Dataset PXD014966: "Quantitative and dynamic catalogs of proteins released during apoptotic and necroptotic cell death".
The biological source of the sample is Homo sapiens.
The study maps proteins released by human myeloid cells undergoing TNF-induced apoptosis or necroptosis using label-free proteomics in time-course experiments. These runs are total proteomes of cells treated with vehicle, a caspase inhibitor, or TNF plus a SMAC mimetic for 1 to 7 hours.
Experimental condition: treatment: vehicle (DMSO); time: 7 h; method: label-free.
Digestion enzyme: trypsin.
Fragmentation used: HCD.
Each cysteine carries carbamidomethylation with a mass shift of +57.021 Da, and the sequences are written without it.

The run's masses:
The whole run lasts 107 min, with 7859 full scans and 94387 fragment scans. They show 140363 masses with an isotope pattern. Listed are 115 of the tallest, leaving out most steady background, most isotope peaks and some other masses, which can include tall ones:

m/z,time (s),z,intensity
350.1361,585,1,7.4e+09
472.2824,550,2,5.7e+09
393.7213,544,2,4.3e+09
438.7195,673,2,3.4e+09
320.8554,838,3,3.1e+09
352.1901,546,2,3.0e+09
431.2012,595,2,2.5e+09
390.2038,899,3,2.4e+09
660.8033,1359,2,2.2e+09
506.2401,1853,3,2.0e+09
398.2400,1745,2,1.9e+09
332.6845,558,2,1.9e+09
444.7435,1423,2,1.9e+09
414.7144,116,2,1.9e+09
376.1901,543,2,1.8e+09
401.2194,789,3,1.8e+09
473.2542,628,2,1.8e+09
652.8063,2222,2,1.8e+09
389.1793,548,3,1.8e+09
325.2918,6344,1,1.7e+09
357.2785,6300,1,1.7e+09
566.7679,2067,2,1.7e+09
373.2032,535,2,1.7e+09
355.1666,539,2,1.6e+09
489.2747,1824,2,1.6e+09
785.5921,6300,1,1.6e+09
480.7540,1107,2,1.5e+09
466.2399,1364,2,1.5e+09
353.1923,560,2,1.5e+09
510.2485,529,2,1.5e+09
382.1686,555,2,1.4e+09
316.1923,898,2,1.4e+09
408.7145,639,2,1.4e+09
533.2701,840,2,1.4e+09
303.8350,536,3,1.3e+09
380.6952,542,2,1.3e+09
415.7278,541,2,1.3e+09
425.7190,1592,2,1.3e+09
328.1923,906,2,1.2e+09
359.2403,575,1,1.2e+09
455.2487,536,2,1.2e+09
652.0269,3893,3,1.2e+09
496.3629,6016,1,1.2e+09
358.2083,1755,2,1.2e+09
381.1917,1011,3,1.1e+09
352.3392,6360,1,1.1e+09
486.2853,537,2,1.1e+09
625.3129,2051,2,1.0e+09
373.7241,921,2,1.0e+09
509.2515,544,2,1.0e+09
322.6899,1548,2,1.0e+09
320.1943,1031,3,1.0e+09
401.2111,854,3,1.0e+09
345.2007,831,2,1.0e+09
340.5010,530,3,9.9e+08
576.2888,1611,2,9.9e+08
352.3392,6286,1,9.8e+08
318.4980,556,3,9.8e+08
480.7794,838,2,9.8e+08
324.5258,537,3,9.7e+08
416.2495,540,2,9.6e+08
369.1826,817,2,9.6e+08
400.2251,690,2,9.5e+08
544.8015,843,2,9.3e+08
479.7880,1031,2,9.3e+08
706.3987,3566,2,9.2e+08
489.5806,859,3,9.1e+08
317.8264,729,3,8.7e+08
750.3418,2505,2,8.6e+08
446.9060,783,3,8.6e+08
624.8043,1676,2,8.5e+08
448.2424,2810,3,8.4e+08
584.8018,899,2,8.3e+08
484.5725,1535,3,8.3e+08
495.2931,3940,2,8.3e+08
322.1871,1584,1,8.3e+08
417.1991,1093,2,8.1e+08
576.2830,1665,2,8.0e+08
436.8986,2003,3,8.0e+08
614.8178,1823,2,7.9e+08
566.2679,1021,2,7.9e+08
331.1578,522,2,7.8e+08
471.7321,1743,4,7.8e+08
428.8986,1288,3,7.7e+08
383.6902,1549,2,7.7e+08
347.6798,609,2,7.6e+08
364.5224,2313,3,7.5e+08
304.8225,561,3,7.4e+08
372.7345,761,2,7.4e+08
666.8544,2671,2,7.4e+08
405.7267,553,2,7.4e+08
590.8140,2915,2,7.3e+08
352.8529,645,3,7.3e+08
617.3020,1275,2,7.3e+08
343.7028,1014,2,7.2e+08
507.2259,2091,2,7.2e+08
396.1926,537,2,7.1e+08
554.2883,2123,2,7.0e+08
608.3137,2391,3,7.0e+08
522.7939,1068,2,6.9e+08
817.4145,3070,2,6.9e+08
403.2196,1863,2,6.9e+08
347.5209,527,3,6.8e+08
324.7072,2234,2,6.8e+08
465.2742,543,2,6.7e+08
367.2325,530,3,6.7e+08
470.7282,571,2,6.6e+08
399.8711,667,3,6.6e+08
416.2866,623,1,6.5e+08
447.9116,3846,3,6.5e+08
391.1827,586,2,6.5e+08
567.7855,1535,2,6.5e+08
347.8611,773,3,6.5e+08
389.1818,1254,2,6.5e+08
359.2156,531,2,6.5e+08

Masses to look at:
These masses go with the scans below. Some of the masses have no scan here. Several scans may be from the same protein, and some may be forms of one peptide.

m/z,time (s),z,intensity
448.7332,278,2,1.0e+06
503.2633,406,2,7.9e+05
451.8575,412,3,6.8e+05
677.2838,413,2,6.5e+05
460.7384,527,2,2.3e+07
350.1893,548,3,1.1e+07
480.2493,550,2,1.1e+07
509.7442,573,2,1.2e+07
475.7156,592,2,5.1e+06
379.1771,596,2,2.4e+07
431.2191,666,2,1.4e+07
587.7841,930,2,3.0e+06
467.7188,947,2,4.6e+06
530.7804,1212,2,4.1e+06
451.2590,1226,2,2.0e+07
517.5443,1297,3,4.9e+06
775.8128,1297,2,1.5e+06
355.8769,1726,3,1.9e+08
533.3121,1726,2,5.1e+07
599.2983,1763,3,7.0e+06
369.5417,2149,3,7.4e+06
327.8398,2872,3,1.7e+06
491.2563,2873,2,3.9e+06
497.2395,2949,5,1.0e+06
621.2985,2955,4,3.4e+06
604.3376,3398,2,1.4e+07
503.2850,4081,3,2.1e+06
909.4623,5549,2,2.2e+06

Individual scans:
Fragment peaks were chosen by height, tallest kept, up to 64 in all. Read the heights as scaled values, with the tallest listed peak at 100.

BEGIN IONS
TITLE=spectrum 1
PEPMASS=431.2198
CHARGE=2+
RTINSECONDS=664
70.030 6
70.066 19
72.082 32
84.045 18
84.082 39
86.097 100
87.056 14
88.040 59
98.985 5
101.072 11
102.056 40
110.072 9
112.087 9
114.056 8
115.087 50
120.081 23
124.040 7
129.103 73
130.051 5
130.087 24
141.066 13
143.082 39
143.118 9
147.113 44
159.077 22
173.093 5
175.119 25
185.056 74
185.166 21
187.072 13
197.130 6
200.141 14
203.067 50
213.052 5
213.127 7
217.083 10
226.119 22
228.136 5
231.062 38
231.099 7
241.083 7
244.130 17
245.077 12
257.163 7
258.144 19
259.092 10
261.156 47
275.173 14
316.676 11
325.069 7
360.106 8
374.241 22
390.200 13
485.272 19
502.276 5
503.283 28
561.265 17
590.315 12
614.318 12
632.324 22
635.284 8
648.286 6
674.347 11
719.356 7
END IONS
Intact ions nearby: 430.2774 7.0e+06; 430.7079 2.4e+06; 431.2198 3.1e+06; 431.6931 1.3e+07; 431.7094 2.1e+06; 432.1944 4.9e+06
Peak identities:
y(1)	147.113
y(2)	275.173
y(3)	390.200
y(4)	503.283
y(5)	590.315
y(6)	719.356
b(2)	143.082
y(1)-H2O	129.103
y(1)-NH3	130.087
y(2)-H2O	257.163
y(2)-NH3	258.144
y(4)-H2O	485.272
a(2)	115.087
a(3)	244.130
imm. E-H2O	84.045
imm. K-NH3	84.082
imm. L/I	86.097
imm. D	88.040
imm. Q	101.072
imm. E	102.056
Top candidate: AAESIDQK (high, 99%)
From: Formin-binding protein 1 (FNBP1, Q96RU3)

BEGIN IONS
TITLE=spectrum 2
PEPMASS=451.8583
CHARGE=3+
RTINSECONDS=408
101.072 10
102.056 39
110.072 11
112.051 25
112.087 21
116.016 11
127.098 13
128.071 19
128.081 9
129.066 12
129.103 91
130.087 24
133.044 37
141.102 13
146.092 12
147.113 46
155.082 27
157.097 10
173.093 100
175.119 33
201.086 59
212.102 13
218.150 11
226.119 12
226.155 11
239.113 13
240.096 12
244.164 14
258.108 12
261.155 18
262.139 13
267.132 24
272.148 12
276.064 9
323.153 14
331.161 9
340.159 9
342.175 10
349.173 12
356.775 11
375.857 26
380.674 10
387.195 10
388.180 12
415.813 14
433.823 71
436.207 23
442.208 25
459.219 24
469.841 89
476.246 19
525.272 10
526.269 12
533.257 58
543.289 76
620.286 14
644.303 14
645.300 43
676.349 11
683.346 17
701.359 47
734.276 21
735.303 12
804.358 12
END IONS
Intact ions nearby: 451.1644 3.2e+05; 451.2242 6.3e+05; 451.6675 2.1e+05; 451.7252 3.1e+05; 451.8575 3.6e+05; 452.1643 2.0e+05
Peak identities:
y(1)	147.113
y(2)	262.139
y(3)	349.173
y(4)	436.207
y(5)	533.257
y(5)^2	267.132
y(6)	620.286
b(3)	331.161
b(4)	388.180
b(5)	459.219
b(7)	734.276
y(1)-H2O	129.103
y(1)-NH3	130.087
imm. C(cam)	133.044
Top candidate: KSDGACDSPSSDK (high, 99%)
From: Tyrosine-protein kinase BAZ1B (BAZ1B, Q9UIG0)

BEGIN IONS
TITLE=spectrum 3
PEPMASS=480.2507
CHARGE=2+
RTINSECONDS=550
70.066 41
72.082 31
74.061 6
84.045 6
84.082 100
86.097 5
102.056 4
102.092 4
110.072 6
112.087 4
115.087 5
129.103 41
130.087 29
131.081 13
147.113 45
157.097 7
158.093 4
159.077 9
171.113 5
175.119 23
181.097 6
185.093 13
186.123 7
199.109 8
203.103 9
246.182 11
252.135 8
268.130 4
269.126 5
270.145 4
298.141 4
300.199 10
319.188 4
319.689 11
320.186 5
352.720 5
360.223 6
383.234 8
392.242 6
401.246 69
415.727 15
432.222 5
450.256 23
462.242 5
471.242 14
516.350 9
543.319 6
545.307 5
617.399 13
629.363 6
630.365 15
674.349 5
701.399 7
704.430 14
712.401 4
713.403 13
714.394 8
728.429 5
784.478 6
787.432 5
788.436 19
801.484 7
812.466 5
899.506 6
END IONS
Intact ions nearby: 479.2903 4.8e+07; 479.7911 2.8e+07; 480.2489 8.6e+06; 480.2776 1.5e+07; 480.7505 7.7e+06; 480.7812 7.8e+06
Peak identities:
y(1)	175.119
y(3)	432.222
y(4)	545.307
y(5)	674.349
y(6)^2	415.727
y(1)-NH3	158.093
b(2)-NH3	269.126
a(1)	102.056
precursor-H2O^2	471.242
imm. E-H2O	84.045
imm. L/I	86.097
imm. R-NH3	112.087
Top candidate: EREIQER (medium, 75%); or ERELQER (very low, 15%)
The sequence fits with Ile and with Leu.
From: Tyrosine-protein kinase BAZ1B (BAZ1B, Q9UIG0) (or a close relative)

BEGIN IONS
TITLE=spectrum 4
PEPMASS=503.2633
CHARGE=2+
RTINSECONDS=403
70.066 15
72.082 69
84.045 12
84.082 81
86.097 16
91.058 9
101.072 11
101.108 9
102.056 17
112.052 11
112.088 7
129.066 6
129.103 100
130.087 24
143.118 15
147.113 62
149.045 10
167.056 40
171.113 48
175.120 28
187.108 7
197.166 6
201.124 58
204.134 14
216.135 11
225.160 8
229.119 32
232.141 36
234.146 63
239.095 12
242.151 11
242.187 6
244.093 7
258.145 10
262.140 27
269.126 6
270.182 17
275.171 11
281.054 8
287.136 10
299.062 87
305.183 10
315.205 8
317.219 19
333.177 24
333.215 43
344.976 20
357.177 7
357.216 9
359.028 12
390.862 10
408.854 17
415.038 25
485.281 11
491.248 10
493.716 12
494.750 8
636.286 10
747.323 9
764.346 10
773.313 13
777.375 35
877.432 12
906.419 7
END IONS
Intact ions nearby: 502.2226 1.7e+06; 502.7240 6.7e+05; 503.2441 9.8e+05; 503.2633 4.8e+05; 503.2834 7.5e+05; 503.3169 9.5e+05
Peak identities:
y(1)	147.113
y(3)	305.183
y(6)	636.286
y(7)	764.346
y(8)	877.432
b(2)	242.187
y(1)-H2O	129.103
y(1)-NH3	130.087
y(2)-NH3	201.124
y(7)-NH3	747.323
b(2)-NH3	225.160
a(1)	101.108
precursor-NH3^2	494.750
imm. E-H2O	84.045
imm. K-NH3	84.082
imm. L/I	86.097
imm. Q	101.072
imm. E	102.056
Top candidate: KLQSEDSAK (high, 98%)
From: Tyrosine-protein kinase BAZ1B (BAZ1B, Q9UIG0)

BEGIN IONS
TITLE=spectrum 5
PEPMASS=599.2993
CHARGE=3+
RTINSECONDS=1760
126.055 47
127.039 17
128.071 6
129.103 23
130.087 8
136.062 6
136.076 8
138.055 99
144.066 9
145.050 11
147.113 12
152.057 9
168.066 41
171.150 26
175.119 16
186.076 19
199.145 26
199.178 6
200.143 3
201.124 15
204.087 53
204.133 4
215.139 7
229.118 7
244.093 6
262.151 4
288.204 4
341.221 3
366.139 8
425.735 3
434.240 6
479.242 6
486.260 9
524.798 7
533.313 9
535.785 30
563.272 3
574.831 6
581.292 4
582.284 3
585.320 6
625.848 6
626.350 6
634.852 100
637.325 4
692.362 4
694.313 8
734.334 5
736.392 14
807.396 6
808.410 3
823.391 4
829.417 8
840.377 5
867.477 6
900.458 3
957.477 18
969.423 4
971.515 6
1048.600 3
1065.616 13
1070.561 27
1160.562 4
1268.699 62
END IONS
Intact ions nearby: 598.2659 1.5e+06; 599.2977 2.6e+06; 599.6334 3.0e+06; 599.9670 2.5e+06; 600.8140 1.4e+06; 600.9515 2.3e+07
Peak identities:
y(1)	175.119
y(2)	262.151
y(8)	867.477
y(8)^2	434.240
b(2)	199.145
y(7)-H2O	736.392
y(8)-NH3^2	425.735
a(2)	171.150
oxonium HexNAc fragment	138.055
oxonium HexNAc fragment	144.066
oxonium HexNAc-2H2O	168.066
oxonium HexNAc-H2O	186.076
oxonium HexNAc	204.087
oxonium HexHexNAc	366.139
Y0^2	533.313
Y1^2	634.852
Y0	1065.616
Y1	1268.699
LS internal	201.124
VLGA internal	341.221
Top candidate: VVLGAHN(HexNAc2Hex2)LSR (fairly high, 90%)
From: Neutrophil elastase (ELANE, P08246)

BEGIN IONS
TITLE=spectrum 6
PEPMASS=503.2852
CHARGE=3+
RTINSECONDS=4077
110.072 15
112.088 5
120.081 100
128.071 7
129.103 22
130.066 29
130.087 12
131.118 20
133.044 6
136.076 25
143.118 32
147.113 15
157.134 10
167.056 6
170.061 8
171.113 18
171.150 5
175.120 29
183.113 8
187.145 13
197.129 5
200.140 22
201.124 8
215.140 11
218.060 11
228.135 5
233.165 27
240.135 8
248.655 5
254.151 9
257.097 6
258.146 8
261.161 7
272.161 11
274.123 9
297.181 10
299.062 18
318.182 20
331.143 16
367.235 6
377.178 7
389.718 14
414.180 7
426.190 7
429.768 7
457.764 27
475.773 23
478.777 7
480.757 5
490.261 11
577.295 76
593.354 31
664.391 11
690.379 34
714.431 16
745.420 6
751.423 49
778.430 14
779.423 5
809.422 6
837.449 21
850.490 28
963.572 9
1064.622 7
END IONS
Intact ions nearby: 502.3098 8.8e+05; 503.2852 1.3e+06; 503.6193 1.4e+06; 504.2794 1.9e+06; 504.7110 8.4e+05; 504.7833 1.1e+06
Peak identities:
y(1)	175.120
y(4)^2	248.655
y(5)	593.354
y(5)^2	297.181
y(6)	664.391
y(7)	751.423
y(8)	850.490
y(9)	963.572
y(10)	1064.622
b(2)	274.123
b(3)	331.143
VSA-H2O internal	240.135
GLT-H2O internal	254.151
VSA internal	258.146
GLT internal	272.161
imm. H	110.072
imm. R-NH3	112.088
imm. C(cam)	133.044
Top candidate: ICGLTLVSAPHLAR (high, 99%)
From: General transcription factor IIH subunit 2-like protein (GTF2H2C, Q6P1K8) (or a close relative)
Apparently also in the isolation window: GLFISISDR (2+, m/z 504.28): b(2) 171.113, b(3) 318.182, y(3) 377.178, y(4) 490.261, y(5) 577.295, y(6) 690.379, y(7) 837.449

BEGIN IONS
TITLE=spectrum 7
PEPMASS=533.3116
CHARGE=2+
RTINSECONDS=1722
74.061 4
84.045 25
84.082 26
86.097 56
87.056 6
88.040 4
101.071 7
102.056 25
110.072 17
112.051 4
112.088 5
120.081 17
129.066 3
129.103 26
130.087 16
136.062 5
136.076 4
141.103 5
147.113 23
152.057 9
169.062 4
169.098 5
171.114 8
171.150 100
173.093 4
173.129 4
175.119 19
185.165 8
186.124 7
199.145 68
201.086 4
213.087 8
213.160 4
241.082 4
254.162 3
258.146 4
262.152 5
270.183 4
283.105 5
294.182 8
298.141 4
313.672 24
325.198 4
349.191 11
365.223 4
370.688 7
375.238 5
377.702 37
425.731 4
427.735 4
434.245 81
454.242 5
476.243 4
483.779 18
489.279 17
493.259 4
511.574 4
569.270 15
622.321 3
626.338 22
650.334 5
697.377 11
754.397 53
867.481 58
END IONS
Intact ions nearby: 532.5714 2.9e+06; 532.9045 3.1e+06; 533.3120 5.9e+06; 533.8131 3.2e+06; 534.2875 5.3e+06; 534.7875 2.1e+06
Peak identities:
y(1)	175.119
y(2)	262.152
y(3)	375.238
y(4)	489.279
y(5)	626.338
y(5)^2	313.672
y(6)	697.377
y(6)^2	349.191
y(7)	754.397
y(7)^2	377.702
y(8)	867.481
y(8)^2	434.245
y(9)^2	483.779
b(2)	199.145
y(8)-NH3^2	425.731
a(2)	171.150
GA-CO internal	101.071
GA internal	129.066
LG internal	171.114
VL-CO internal	185.165
VL internal	213.160
VLG internal	270.183
imm. L/I	86.097
imm. N	87.056
imm. H	110.072
imm. R-NH3	112.088
Top candidate: VVLGAHNLSR (high, 99%)
From: Neutrophil elastase (ELANE, P08246)
Apparently also in the isolation window: RPAEDM(ox)EEEQAFK (3+, m/z 532.57): y(1) 147.113, b(2) 254.162, y(2) 294.182, b(3) 325.198, b(4) 454.242, b(5) 569.270, y(5) 622.321

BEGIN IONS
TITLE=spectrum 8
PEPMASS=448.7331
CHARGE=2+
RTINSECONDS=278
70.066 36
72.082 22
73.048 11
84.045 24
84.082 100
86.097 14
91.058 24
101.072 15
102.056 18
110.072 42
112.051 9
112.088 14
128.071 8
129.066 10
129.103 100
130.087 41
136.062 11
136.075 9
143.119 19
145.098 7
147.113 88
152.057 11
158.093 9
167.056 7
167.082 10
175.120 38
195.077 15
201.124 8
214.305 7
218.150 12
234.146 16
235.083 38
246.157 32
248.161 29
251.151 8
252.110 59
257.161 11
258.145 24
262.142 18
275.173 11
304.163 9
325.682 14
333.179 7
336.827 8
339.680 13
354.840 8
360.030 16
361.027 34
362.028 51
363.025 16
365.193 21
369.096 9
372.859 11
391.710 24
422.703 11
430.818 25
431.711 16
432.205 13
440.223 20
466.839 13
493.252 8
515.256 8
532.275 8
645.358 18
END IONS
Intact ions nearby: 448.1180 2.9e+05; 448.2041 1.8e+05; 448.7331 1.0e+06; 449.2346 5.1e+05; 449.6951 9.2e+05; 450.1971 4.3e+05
Peak identities:
y(1)	147.113
y(2)	275.173
y(4)	532.275
y(5)	645.358
y(6)^2	391.710
b(2)	252.110
b(3)	365.193
b(4)	493.252
y(1)-H2O	129.103
y(1)-NH3	130.087
y(2)-H2O	257.161
y(2)-NH3	258.145
b(2)-NH3	235.083
precursor-NH3^2	440.223
imm. E-H2O	84.045
imm. K-NH3	84.082
imm. L/I	86.097
imm. Q	101.072
imm. E	102.056
imm. H	110.072
Top candidate: NHLQEQK (high, 99%)
From: Constitutive coactivator of PPAR-gamma-like protein 2 (FAM120C, Q9NX05)

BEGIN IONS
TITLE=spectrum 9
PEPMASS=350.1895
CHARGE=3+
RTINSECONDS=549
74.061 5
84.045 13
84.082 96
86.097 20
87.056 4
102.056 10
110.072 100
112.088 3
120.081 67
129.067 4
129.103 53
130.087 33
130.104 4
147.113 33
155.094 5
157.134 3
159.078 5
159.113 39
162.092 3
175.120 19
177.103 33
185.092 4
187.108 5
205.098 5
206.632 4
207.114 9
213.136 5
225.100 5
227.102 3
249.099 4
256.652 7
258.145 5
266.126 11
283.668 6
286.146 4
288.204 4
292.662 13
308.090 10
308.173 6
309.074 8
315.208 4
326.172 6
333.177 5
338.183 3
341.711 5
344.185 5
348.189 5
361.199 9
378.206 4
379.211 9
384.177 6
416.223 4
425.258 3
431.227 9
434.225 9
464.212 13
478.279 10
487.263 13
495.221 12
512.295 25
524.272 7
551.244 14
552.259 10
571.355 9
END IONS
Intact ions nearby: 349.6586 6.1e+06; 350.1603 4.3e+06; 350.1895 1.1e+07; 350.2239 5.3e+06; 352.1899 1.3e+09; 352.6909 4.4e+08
Peak identities:
y(1)	147.113
y(1)^2	74.061
y(3)	333.177
y(4)	434.225
y(5)^2	286.146
b(2)	266.126
b(3)	379.211
b(4)	478.279
b(5)^2	308.173
y(1)-H2O	129.103
y(1)-NH3	130.087
y(2)-H2O	258.145
b(2)-NH3	249.099
b(3)-H2O	361.199
b(7)-H2O^2	378.206
precursor-H2O^3	344.185
VHT internal	338.183
imm. E-H2O	84.045
imm. K-NH3	84.082
imm. L/I	86.097
imm. E	102.056
imm. H	110.072
y(1)-H2O M+1	130.104
Top candidate: HQLVHTGEK (fairly high, 85%)

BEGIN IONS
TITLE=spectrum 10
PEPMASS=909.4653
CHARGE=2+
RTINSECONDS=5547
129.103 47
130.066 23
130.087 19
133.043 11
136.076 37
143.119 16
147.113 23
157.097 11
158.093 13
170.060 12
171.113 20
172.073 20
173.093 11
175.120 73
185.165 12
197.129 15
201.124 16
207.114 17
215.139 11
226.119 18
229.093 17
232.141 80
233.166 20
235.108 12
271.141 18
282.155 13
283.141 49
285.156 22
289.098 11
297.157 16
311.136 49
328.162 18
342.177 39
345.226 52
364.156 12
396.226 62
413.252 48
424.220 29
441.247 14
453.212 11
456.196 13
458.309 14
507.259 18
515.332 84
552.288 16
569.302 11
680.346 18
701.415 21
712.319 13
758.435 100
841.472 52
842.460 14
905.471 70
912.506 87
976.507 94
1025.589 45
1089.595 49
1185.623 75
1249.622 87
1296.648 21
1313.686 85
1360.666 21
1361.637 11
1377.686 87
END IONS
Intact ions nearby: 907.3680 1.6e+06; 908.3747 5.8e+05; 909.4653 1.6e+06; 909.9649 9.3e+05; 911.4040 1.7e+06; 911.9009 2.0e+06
Peak identities:
y(1)	175.120
y(2)	232.141
y(3)	345.226
y(4)	458.309
y(5)	515.332
y(6)	701.415
y(7)	758.435
y(8)	905.471
y(9)	976.507
y(10)	1089.595
y(11)	1249.622
y(12)	1377.686
b(2)	171.113
b(3)	285.156
b(4)	342.177
b(5)	441.247
b(6)	569.302
y(1)-NH3	158.093
y(8)-CH4SO	841.472
y(9)-CH4SO	912.506
y(10)-CH4SO	1025.589
y(11)-CH4SO	1185.623
y(12)-CH4SO	1313.686
y(12)-NH3	1360.666
b(5)-NH3	424.220
b(7)-NH3	712.319
a(2)	143.119
a(5)	413.252
GV-CO internal	129.103
GV internal	157.097
GN internal	172.073
GNG internal	229.093
NGV internal	271.141
QC internal	289.098
GNGV internal	328.162
imm. C(cam)	133.043
Top candidate: LGNGVQCLAM(ox)GWGLLGR (high, 99%)
From: Neutrophil elastase (ELANE, P08246)

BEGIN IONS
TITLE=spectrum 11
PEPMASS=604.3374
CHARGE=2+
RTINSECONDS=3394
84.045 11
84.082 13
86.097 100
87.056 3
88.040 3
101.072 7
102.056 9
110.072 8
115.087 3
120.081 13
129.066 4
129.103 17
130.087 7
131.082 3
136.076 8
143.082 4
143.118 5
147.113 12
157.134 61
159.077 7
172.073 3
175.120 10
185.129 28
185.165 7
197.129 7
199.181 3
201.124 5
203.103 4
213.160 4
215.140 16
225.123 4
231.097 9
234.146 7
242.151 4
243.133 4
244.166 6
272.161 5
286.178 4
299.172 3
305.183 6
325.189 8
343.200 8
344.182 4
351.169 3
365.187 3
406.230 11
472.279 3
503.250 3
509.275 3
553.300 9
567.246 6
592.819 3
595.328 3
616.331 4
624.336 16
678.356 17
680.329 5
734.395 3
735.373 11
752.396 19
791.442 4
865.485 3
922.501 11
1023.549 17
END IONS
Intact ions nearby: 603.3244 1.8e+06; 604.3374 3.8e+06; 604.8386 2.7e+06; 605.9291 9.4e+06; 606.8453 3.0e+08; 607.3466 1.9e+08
Peak identities:
y(1)	147.113
y(2)	234.146
y(3)	305.183
y(4)	406.230
y(5)	553.300
y(6)	624.336
y(7)	752.396
y(8)	865.485
y(9)	922.501
y(10)	1023.549
b(2)	185.129
b(3)	286.178
b(4)	343.200
y(1)-H2O	129.103
y(1)-NH3	130.087
y(7)-NH3	735.373
b(4)-H2O	325.189
a(2)	157.134
precursor-H2O^2	595.328
TG-CO internal	131.082
TG internal	159.077
IT-H2O internal	197.129
IT internal	215.140
IQ internal	242.151
ITG internal	272.161
GIQ internal	299.172
imm. Q-NH3	84.045
imm. K-NH3	84.082
imm. L/I	86.097
imm. Q	101.072
imm. F	120.081
Top candidate: AITGIQAFTASK (high, 99%)
From: Glutaryl-CoA dehydrogenase, mitochondrial (GCDH, Q92947)

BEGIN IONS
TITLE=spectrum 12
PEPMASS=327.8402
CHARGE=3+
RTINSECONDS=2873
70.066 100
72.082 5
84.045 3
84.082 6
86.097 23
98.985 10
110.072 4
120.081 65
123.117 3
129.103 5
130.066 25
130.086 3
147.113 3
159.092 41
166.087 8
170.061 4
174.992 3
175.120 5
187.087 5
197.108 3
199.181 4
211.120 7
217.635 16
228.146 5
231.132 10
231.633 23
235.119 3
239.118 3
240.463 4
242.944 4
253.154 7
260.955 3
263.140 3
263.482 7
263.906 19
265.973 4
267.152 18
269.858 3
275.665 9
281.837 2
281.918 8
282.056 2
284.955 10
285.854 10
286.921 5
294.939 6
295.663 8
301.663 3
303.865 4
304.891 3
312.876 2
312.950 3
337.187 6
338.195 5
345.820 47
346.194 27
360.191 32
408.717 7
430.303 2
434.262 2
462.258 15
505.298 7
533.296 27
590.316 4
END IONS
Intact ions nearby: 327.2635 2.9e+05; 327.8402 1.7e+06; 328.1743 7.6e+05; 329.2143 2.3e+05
Peak identities:
y(1)	166.087
y(2)	263.140
b(2)	228.146
b(4)	462.258
b(4)^2	231.633
b(5)	533.296
b(5)^2	267.152
b(6)^2	360.191
b(7)^2	408.717
b(2)-NH3	211.120
a(4)	434.262
a(5)	505.298
PH internal	235.119
imm. P	70.066
imm. H	110.072
imm. F	120.081
imm. W	159.092
Top candidate: ARPHAWPF (fairly high, 95%)
From: Neutrophil elastase (ELANE, P08246)

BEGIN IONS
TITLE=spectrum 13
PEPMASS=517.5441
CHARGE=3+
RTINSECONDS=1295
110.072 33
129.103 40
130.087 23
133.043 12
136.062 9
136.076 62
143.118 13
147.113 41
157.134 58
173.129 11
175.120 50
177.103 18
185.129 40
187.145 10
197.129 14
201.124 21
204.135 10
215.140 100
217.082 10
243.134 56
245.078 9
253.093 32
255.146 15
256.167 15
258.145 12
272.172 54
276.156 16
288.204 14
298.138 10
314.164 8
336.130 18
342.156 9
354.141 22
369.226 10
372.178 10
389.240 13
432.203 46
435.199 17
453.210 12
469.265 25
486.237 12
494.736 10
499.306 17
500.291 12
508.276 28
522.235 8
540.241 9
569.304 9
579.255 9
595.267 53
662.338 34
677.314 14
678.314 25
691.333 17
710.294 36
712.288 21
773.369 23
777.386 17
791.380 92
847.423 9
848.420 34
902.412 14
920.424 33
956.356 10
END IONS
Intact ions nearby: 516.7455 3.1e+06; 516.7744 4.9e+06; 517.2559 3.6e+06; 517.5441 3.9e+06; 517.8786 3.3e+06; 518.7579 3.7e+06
Peak identities:
y(1)	175.120
y(2)	272.172
y(3)	432.203
y(4)	595.267
y(4)^2	298.138
y(5)	710.294
b(2)	253.093
b(3)	354.141
b(4)	453.210
b(5)	540.241
b(7)	712.288
b(9)	956.356
y(2)-NH3	255.146
b(3)-H2O	336.130
b(4)-H2O	435.199
b(5)-H2O	522.235
b(6)-H2O	579.255
imm. H	110.072
imm. C(cam)	133.043
imm. Y	136.076
Top candidate: DHTVSGDEDYCPR (high, 99%)
From: Tyrosine-protein kinase BAZ1B (BAZ1B, Q9UIG0)

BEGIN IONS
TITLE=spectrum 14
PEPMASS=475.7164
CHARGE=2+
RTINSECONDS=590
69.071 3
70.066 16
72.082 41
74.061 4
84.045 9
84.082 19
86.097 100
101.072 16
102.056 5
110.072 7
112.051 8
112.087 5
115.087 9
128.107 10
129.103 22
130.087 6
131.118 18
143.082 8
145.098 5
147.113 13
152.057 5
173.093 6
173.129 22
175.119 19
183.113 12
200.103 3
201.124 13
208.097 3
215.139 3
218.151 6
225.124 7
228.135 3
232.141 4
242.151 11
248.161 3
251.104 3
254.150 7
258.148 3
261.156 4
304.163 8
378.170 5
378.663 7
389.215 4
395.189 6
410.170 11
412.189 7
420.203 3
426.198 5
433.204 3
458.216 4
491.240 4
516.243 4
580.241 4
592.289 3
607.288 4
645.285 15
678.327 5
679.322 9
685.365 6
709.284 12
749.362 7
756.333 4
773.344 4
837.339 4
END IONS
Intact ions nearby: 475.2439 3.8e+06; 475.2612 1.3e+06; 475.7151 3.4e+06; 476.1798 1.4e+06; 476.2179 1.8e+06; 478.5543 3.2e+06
Peak identities:
y(1)	175.119
y(2)	304.163
y(3)	433.204
y(4)	580.241
y(5)	709.284
y(6)	837.339
b(2)	242.151
y(4)-CH4SO	516.243
y(5)-CH4SO	645.285
y(6)-CH4SO	773.344
y(6)-H2O^2	410.170
b(2)-NH3	225.124
imm. E-H2O	84.045
imm. L/I	86.097
imm. Q	101.072
imm. E	102.056
imm. R-NH3	112.087
Top candidate: IQEM(ox)EER (high, 99%)
From: Formin-binding protein 1 (FNBP1, Q96RU3)

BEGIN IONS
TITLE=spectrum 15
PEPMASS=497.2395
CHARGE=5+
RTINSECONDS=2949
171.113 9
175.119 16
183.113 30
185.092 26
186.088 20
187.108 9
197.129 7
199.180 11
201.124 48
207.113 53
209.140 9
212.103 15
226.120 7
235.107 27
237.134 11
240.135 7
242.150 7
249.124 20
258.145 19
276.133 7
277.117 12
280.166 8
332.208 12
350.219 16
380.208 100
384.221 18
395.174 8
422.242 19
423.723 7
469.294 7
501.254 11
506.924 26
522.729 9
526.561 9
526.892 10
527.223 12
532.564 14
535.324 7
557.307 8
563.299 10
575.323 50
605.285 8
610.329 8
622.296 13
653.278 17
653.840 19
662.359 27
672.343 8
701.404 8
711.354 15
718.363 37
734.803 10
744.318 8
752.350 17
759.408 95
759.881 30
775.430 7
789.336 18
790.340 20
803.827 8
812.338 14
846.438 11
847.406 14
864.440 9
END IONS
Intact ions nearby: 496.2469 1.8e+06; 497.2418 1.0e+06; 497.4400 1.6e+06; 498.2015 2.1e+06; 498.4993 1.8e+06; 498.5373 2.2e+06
Peak identities:
y(3)	422.242
y(4)	535.324
b(12)^2	812.338
y(2)-NH3	258.145
b(11)-H2O^2	734.803
b(12)-NH3^2	803.827
Top candidate: FNHEQHEYYHTHIPNIFQK (low, 60%)
From: Formin-binding protein 1 (FNBP1, Q96RU3), if the peptide is right

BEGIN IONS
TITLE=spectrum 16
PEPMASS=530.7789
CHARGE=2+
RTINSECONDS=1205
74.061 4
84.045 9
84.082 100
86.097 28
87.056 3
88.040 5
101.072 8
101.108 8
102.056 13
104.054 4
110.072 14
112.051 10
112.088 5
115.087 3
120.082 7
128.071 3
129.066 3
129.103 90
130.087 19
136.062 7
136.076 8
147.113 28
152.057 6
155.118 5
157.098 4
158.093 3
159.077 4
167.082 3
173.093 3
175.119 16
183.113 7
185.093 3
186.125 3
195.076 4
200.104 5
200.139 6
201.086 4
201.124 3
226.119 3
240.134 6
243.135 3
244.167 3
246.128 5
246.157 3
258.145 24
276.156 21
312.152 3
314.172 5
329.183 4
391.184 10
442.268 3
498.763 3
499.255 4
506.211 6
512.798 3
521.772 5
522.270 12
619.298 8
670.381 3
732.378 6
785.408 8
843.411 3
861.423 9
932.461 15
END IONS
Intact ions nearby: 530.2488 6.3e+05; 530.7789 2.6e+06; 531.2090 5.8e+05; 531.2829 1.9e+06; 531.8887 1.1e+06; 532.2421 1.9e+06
Peak identities:
y(1)	147.113
y(2)	276.156
y(3)	391.184
y(5)	619.298
y(7)	861.423
y(8)	932.461
b(2)	200.139
b(4)	442.268
b(6)	670.381
b(7)	785.408
y(1)-H2O	129.103
y(1)-NH3	130.087
y(2)-H2O	258.145
y(7)-H2O	843.411
b(2)-NH3	183.113
a(1)	101.108
precursor-H2O^2	521.772
precursor-NH3^2	522.270
ALE internal	314.172
imm. E-H2O	84.045
imm. K-NH3	84.082
imm. L/I	86.097
imm. D	88.040
imm. E	102.056
Top candidate: KALEDIDEK (medium, 70%); or KAELDIDEK (very low, 25%)
These differ by one swap of neighbours.
From: Nesprin-2 (SYNE2, Q8WXH0), if the peptide is right

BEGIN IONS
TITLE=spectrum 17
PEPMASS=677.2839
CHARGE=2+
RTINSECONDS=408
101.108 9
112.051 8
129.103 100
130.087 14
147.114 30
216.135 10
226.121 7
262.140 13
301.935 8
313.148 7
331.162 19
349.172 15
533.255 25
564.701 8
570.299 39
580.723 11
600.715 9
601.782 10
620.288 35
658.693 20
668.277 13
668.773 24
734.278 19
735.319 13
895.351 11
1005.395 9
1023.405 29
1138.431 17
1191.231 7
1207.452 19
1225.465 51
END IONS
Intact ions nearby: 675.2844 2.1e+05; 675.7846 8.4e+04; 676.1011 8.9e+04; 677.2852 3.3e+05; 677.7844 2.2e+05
The same neutral mass as scan 2, in a different charge state and at about the same time. Recurring here: scan 2's b(3), b(7), y(1), y(2), y(3), y(5) and y(6).
Peak identities:
y(1)	147.114
y(2)	262.140
y(3)	349.172
y(5)	533.255
y(6)	620.288
y(7)	735.319
y(8)	895.351
y(10)	1023.405
y(11)	1138.431
y(12)	1225.465
b(2)	216.135
b(3)	331.162
b(7)	734.278
b(10)	1005.395
b(12)	1207.452
y(1)-H2O	129.103
y(1)-NH3	130.087
b(3)-H2O	313.148
a(1)	101.108
precursor-H2O^2	668.277
precursor-NH3^2	668.773
Top candidate: KSDGACDSPSSDK (high, 99%)
From: Tyrosine-protein kinase BAZ1B (BAZ1B, Q9UIG0)

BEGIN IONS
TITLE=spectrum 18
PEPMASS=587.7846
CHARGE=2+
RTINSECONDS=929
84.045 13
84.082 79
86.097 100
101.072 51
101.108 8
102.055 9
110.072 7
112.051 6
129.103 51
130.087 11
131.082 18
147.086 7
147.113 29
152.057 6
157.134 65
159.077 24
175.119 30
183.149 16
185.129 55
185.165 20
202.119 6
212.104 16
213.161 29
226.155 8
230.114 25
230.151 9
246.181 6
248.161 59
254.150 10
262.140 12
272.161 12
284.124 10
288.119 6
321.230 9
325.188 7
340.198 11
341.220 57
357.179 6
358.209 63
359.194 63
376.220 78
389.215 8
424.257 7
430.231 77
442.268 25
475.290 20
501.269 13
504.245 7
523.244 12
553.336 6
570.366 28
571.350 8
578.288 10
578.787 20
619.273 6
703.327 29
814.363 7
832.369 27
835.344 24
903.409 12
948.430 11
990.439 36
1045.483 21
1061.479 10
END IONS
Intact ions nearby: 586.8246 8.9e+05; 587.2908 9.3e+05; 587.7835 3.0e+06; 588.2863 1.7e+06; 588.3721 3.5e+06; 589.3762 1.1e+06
Peak identities:
y(1)	147.113
y(2)	262.140
y(4)	430.231
y(5)	501.269
y(7)	703.327
y(8)	832.369
y(9)	903.409
y(10)	990.439
y(11)	1061.479
b(2)	185.129
b(3)	272.161
y(1)-H2O	129.103
y(1)-NH3	130.087
y(8)-H2O	814.363
b(3)-H2O	254.150
b(4)-H2O	325.188
a(2)	157.134
ASA-H2O internal	212.104
ASA internal	230.114
PAD internal	284.124
SAE internal	288.119
imm. E-H2O	84.045
imm. K-NH3	84.082
imm. L/I	86.097
imm. K	101.108
imm. E	102.055
Top candidate: LASAEDSAPADK (high, 99%)
From: Coiled-coil and C2 domain-containing protein 1B (CC2D1B, Q5T0F9)

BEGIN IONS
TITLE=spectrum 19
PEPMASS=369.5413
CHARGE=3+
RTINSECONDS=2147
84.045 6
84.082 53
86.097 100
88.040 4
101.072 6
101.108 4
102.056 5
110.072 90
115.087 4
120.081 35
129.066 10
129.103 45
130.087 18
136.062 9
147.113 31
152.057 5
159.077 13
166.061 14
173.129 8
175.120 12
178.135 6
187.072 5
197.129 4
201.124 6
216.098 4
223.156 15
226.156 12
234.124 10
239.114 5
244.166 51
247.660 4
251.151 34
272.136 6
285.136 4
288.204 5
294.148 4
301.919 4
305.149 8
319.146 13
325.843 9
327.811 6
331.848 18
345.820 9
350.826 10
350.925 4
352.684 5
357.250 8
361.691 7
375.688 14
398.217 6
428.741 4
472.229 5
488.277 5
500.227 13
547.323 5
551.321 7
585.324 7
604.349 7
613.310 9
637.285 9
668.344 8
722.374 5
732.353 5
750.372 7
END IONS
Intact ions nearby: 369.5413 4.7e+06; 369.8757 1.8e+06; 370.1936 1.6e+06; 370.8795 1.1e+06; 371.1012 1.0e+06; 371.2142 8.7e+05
Peak identities:
y(1)	147.113
y(2)	244.166
y(3)	357.250
y(4)^2	247.660
y(7)^2	428.741
y(8)^3	331.848
b(2)	251.151
b(5)	613.310
b(6)	750.372
b(6)^2	375.688
y(1)-H2O	129.103
y(1)-NH3	130.087
y(2)-H2O	226.156
b(6)-H2O	732.353
a(2)	223.156
a(6)	722.374
TN internal	216.098
HT internal	239.114
FH internal	285.136
FHI internal	398.217
HTNF internal	500.227
imm. K-NH3	84.082
imm. L/I	86.097
imm. K	101.108
imm. H	110.072
imm. F	120.081
Top candidate: LHTNFHIPK (high, 99%)
From: Tyrosine-protein kinase BAZ1B (BAZ1B, Q9UIG0)

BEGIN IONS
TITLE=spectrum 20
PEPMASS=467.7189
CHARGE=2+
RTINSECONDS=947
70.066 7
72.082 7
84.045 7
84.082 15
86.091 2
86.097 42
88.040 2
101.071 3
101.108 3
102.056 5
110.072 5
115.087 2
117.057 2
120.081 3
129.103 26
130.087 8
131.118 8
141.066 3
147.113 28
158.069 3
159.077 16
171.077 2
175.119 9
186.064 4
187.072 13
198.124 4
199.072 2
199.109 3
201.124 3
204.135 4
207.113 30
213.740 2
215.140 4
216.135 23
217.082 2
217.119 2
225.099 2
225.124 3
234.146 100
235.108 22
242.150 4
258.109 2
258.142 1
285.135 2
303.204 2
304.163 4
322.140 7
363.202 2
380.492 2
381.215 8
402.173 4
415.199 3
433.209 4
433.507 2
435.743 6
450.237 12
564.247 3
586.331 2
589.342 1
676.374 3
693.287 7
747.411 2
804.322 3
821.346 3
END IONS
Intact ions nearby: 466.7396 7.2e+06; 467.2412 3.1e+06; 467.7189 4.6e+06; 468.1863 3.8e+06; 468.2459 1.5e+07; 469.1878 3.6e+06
Relative to scan 14, this peptide measures about 16.00 Da lighter. Shared peaks include that scan's b(2), y(1), y(2) and y(3). Moved by the same mass: scan 14's y(4) to 564.247, y(5) to 693.287, y(6) to 821.346.
Peak identities:
y(1)	175.119
y(2)	304.163
y(3)	433.209
y(4)	564.247
y(5)	693.287
y(6)	821.346
b(2)	242.150
y(3)-H2O	415.199
y(6)-NH3	804.322
y(6)-H2O^2	402.173
b(2)-NH3	225.124
imm. E-H2O	84.045
imm. L/I	86.097
imm. Q	101.071
imm. E	102.056
Top candidate: IQEMEER (high, 99%)
From: Formin-binding protein 1 (FNBP1, Q96RU3)

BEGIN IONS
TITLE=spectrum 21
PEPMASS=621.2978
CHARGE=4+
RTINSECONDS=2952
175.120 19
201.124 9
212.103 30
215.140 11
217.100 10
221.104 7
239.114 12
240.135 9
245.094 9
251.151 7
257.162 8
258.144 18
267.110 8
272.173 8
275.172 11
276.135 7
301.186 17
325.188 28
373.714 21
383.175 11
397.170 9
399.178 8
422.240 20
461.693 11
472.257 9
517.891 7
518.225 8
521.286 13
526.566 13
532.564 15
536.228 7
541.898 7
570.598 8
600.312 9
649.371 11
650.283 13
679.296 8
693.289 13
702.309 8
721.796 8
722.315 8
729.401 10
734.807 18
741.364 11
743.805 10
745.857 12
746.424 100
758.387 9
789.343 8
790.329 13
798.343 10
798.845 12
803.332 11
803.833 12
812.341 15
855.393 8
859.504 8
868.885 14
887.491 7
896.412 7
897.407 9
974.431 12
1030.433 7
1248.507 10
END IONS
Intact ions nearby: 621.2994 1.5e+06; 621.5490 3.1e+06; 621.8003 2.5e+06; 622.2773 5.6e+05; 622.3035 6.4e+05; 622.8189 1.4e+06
Peak identities:
y(2)	275.172
y(3)	422.240
y(5)	649.371
y(5)^2	325.188
y(6)	746.424
y(6)^2	373.714
y(7)	859.504
b(3)	399.178
b(6)^2	397.170
b(7)^2	461.693
b(9)	1248.507
b(10)^2	693.289
b(11)^2	743.805
b(12)^2	812.341
b(12)^3	541.898
b(13)^2	868.885
b(15)^2	974.431
y(2)-H2O	257.162
y(2)-NH3	258.144
y(6)-NH3	729.401
b(2)-NH3	245.094
b(11)-H2O^2	734.807
b(12)-H2O^2	803.332
b(12)-NH3^2	803.833
PN internal	212.103
HT-H2O internal	221.104
HT internal	239.114
HI internal	251.151
HE internal	267.110
FQ internal	276.135
PNIF internal	472.257
PNIFQ internal	600.312
Top candidate: FNHEQHEYYHTHIPNIFQK (high, 99%)
From: Formin-binding protein 1 (FNBP1, Q96RU3)

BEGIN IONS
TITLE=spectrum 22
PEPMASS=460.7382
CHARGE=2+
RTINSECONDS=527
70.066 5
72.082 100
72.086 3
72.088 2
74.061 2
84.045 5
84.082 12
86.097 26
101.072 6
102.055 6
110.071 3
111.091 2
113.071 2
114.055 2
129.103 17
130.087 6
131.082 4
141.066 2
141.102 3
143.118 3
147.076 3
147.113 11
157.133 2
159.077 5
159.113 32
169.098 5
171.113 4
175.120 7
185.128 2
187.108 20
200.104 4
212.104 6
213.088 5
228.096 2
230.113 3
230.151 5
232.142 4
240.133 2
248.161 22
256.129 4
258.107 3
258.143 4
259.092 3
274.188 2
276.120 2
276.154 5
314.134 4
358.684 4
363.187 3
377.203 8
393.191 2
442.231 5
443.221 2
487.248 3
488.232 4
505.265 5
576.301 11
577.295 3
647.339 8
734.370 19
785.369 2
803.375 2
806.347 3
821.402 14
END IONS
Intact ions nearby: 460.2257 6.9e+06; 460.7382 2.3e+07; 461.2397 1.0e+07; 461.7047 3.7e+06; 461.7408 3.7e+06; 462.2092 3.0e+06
Peak identities:
y(1)	147.113
y(2)	276.154
y(3)	377.203
y(4)	505.265
y(5)	576.301
y(6)	647.339
y(7)	734.370
y(8)	821.402
b(2)	187.108
y(1)-H2O	129.103
y(1)-NH3	130.087
y(2)-H2O	258.143
y(4)-H2O	487.248
y(4)-NH3	488.232
y(7)-H2O^2	358.684
b(2)-H2O	169.098
b(3)-H2O	256.129
a(2)	159.113
SA-CO internal	131.082
SA-H2O internal	141.066
SA internal	159.077
AQ internal	200.104
QT-H2O internal	212.104
QT internal	230.113
imm. V	72.082
imm. T	74.061
imm. E-H2O	84.045
imm. K-NH3	84.082
imm. Q	101.072
imm. E	102.055
Top candidate: VSSAAQTEK (high, 99%)
From: Glutaryl-CoA dehydrogenase, mitochondrial (GCDH, Q92947)

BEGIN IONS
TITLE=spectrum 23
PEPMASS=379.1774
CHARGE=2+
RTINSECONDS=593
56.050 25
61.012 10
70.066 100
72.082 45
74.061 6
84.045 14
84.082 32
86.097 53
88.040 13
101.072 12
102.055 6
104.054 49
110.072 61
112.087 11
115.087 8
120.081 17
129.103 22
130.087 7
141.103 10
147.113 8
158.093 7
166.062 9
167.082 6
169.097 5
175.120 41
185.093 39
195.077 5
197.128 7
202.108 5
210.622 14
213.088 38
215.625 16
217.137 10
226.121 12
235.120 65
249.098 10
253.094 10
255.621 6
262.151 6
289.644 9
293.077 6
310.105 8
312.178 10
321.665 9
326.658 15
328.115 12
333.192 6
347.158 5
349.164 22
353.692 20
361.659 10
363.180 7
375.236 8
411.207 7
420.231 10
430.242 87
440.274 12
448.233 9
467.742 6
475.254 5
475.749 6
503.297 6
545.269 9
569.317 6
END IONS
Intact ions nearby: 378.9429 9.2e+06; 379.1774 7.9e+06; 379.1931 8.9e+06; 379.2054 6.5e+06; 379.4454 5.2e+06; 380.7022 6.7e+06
Peak identities:
y(1)	175.120
y(2)	262.151
y(3)	333.192
y(4)	430.242
y(4)^2	215.625
y(5)	545.269
y(6)^2	321.665
b(2)	213.088
b(3)	328.115
y(1)-NH3	158.093
b(2)-H2O	195.077
b(3)-H2O	310.105
a(1)	88.040
a(2)	185.093
imm. P	70.066
imm. R-NH3	112.087
Top candidate: DPDPASR (high, 99%)
From: Neutrophil elastase (ELANE, P08246)

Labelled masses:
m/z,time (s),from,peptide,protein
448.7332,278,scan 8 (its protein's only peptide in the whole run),NHLQEQK,FAM120C (rests on one peptide)
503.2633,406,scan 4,KLQSEDSAK,BAZ1B
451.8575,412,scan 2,KSDGACDSPSSDK,BAZ1B
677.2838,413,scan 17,KSDGACDSPSSDK,BAZ1B
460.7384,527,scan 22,VSSAAQTEK,GCDH
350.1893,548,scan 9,HQLVHTGEK,-
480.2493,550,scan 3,EREIQER (I or L uncertain),BAZ1B (or a close relative)
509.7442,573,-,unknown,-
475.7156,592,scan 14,IQEM(ox)EER,FNBP1
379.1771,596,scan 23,DPDPASR,ELANE
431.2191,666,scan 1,AAESIDQK,FNBP1
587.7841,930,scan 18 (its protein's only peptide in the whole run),LASAEDSAPADK,CC2D1B (rests on one peptide)
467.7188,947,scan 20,IQEMEER,FNBP1
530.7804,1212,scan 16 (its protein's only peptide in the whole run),KALEDIDEK (uncertain),"SYNE2, if the peptide is right (rests on one peptide)"
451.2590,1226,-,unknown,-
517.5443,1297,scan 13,DHTVSGDEDYCPR,BAZ1B
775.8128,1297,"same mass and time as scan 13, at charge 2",DHTVSGDEDYCPR,BAZ1B
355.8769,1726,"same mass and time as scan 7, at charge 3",VVLGAHNLSR,ELANE
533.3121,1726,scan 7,VVLGAHNLSR,ELANE
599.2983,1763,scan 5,VVLGAHN(HexNAc2Hex2)LSR,ELANE
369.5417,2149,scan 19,LHTNFHIPK,BAZ1B
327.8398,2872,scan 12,ARPHAWPF,ELANE
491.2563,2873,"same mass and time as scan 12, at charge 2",ARPHAWPF,ELANE
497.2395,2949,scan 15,FNHEQHEYYHTHIPNIFQK (uncertain),"FNBP1, if the peptide is right"
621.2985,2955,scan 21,FNHEQHEYYHTHIPNIFQK,FNBP1
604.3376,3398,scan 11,AITGIQAFTASK,GCDH
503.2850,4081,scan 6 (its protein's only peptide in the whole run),ICGLTLVSAPHLAR,GTF2H2C (or a close relative) (rests on one peptide)
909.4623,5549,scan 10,LGNGVQCLAM(ox)GWGLLGR,ELANE

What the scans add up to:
- Scans 1, 14, 20 and 21: 3 peptides of Formin-binding protein 1 (FNBP1, Q96RU3). These scans cover residues 197-222 and 255-262 of its 617 residues. Scan 15 may belong here too.
- Scans 2, 3, 4, 13, 17 and 19: 5 peptides of Tyrosine-protein kinase BAZ1B (BAZ1B, Q9UIG0). These scans cover residues 151-163, 378-386, 855-861, 943-955 and 1121-1129 of its 1483 residues. 1 of the peptides could also come from a close relative.
- Scans 5, 7, 10, 12 and 23: 4 peptides of Neutrophil elastase (ELANE, P08246). These scans cover residues 36-43, 82-91, 145-161 and 259-265 of its 267 residues.
- Scans 11 and 22: 2 peptides of Glutaryl-CoA dehydrogenase, mitochondrial (GCDH, Q92947). These scans cover residues 24-32 and 427-438 of its 438 residues.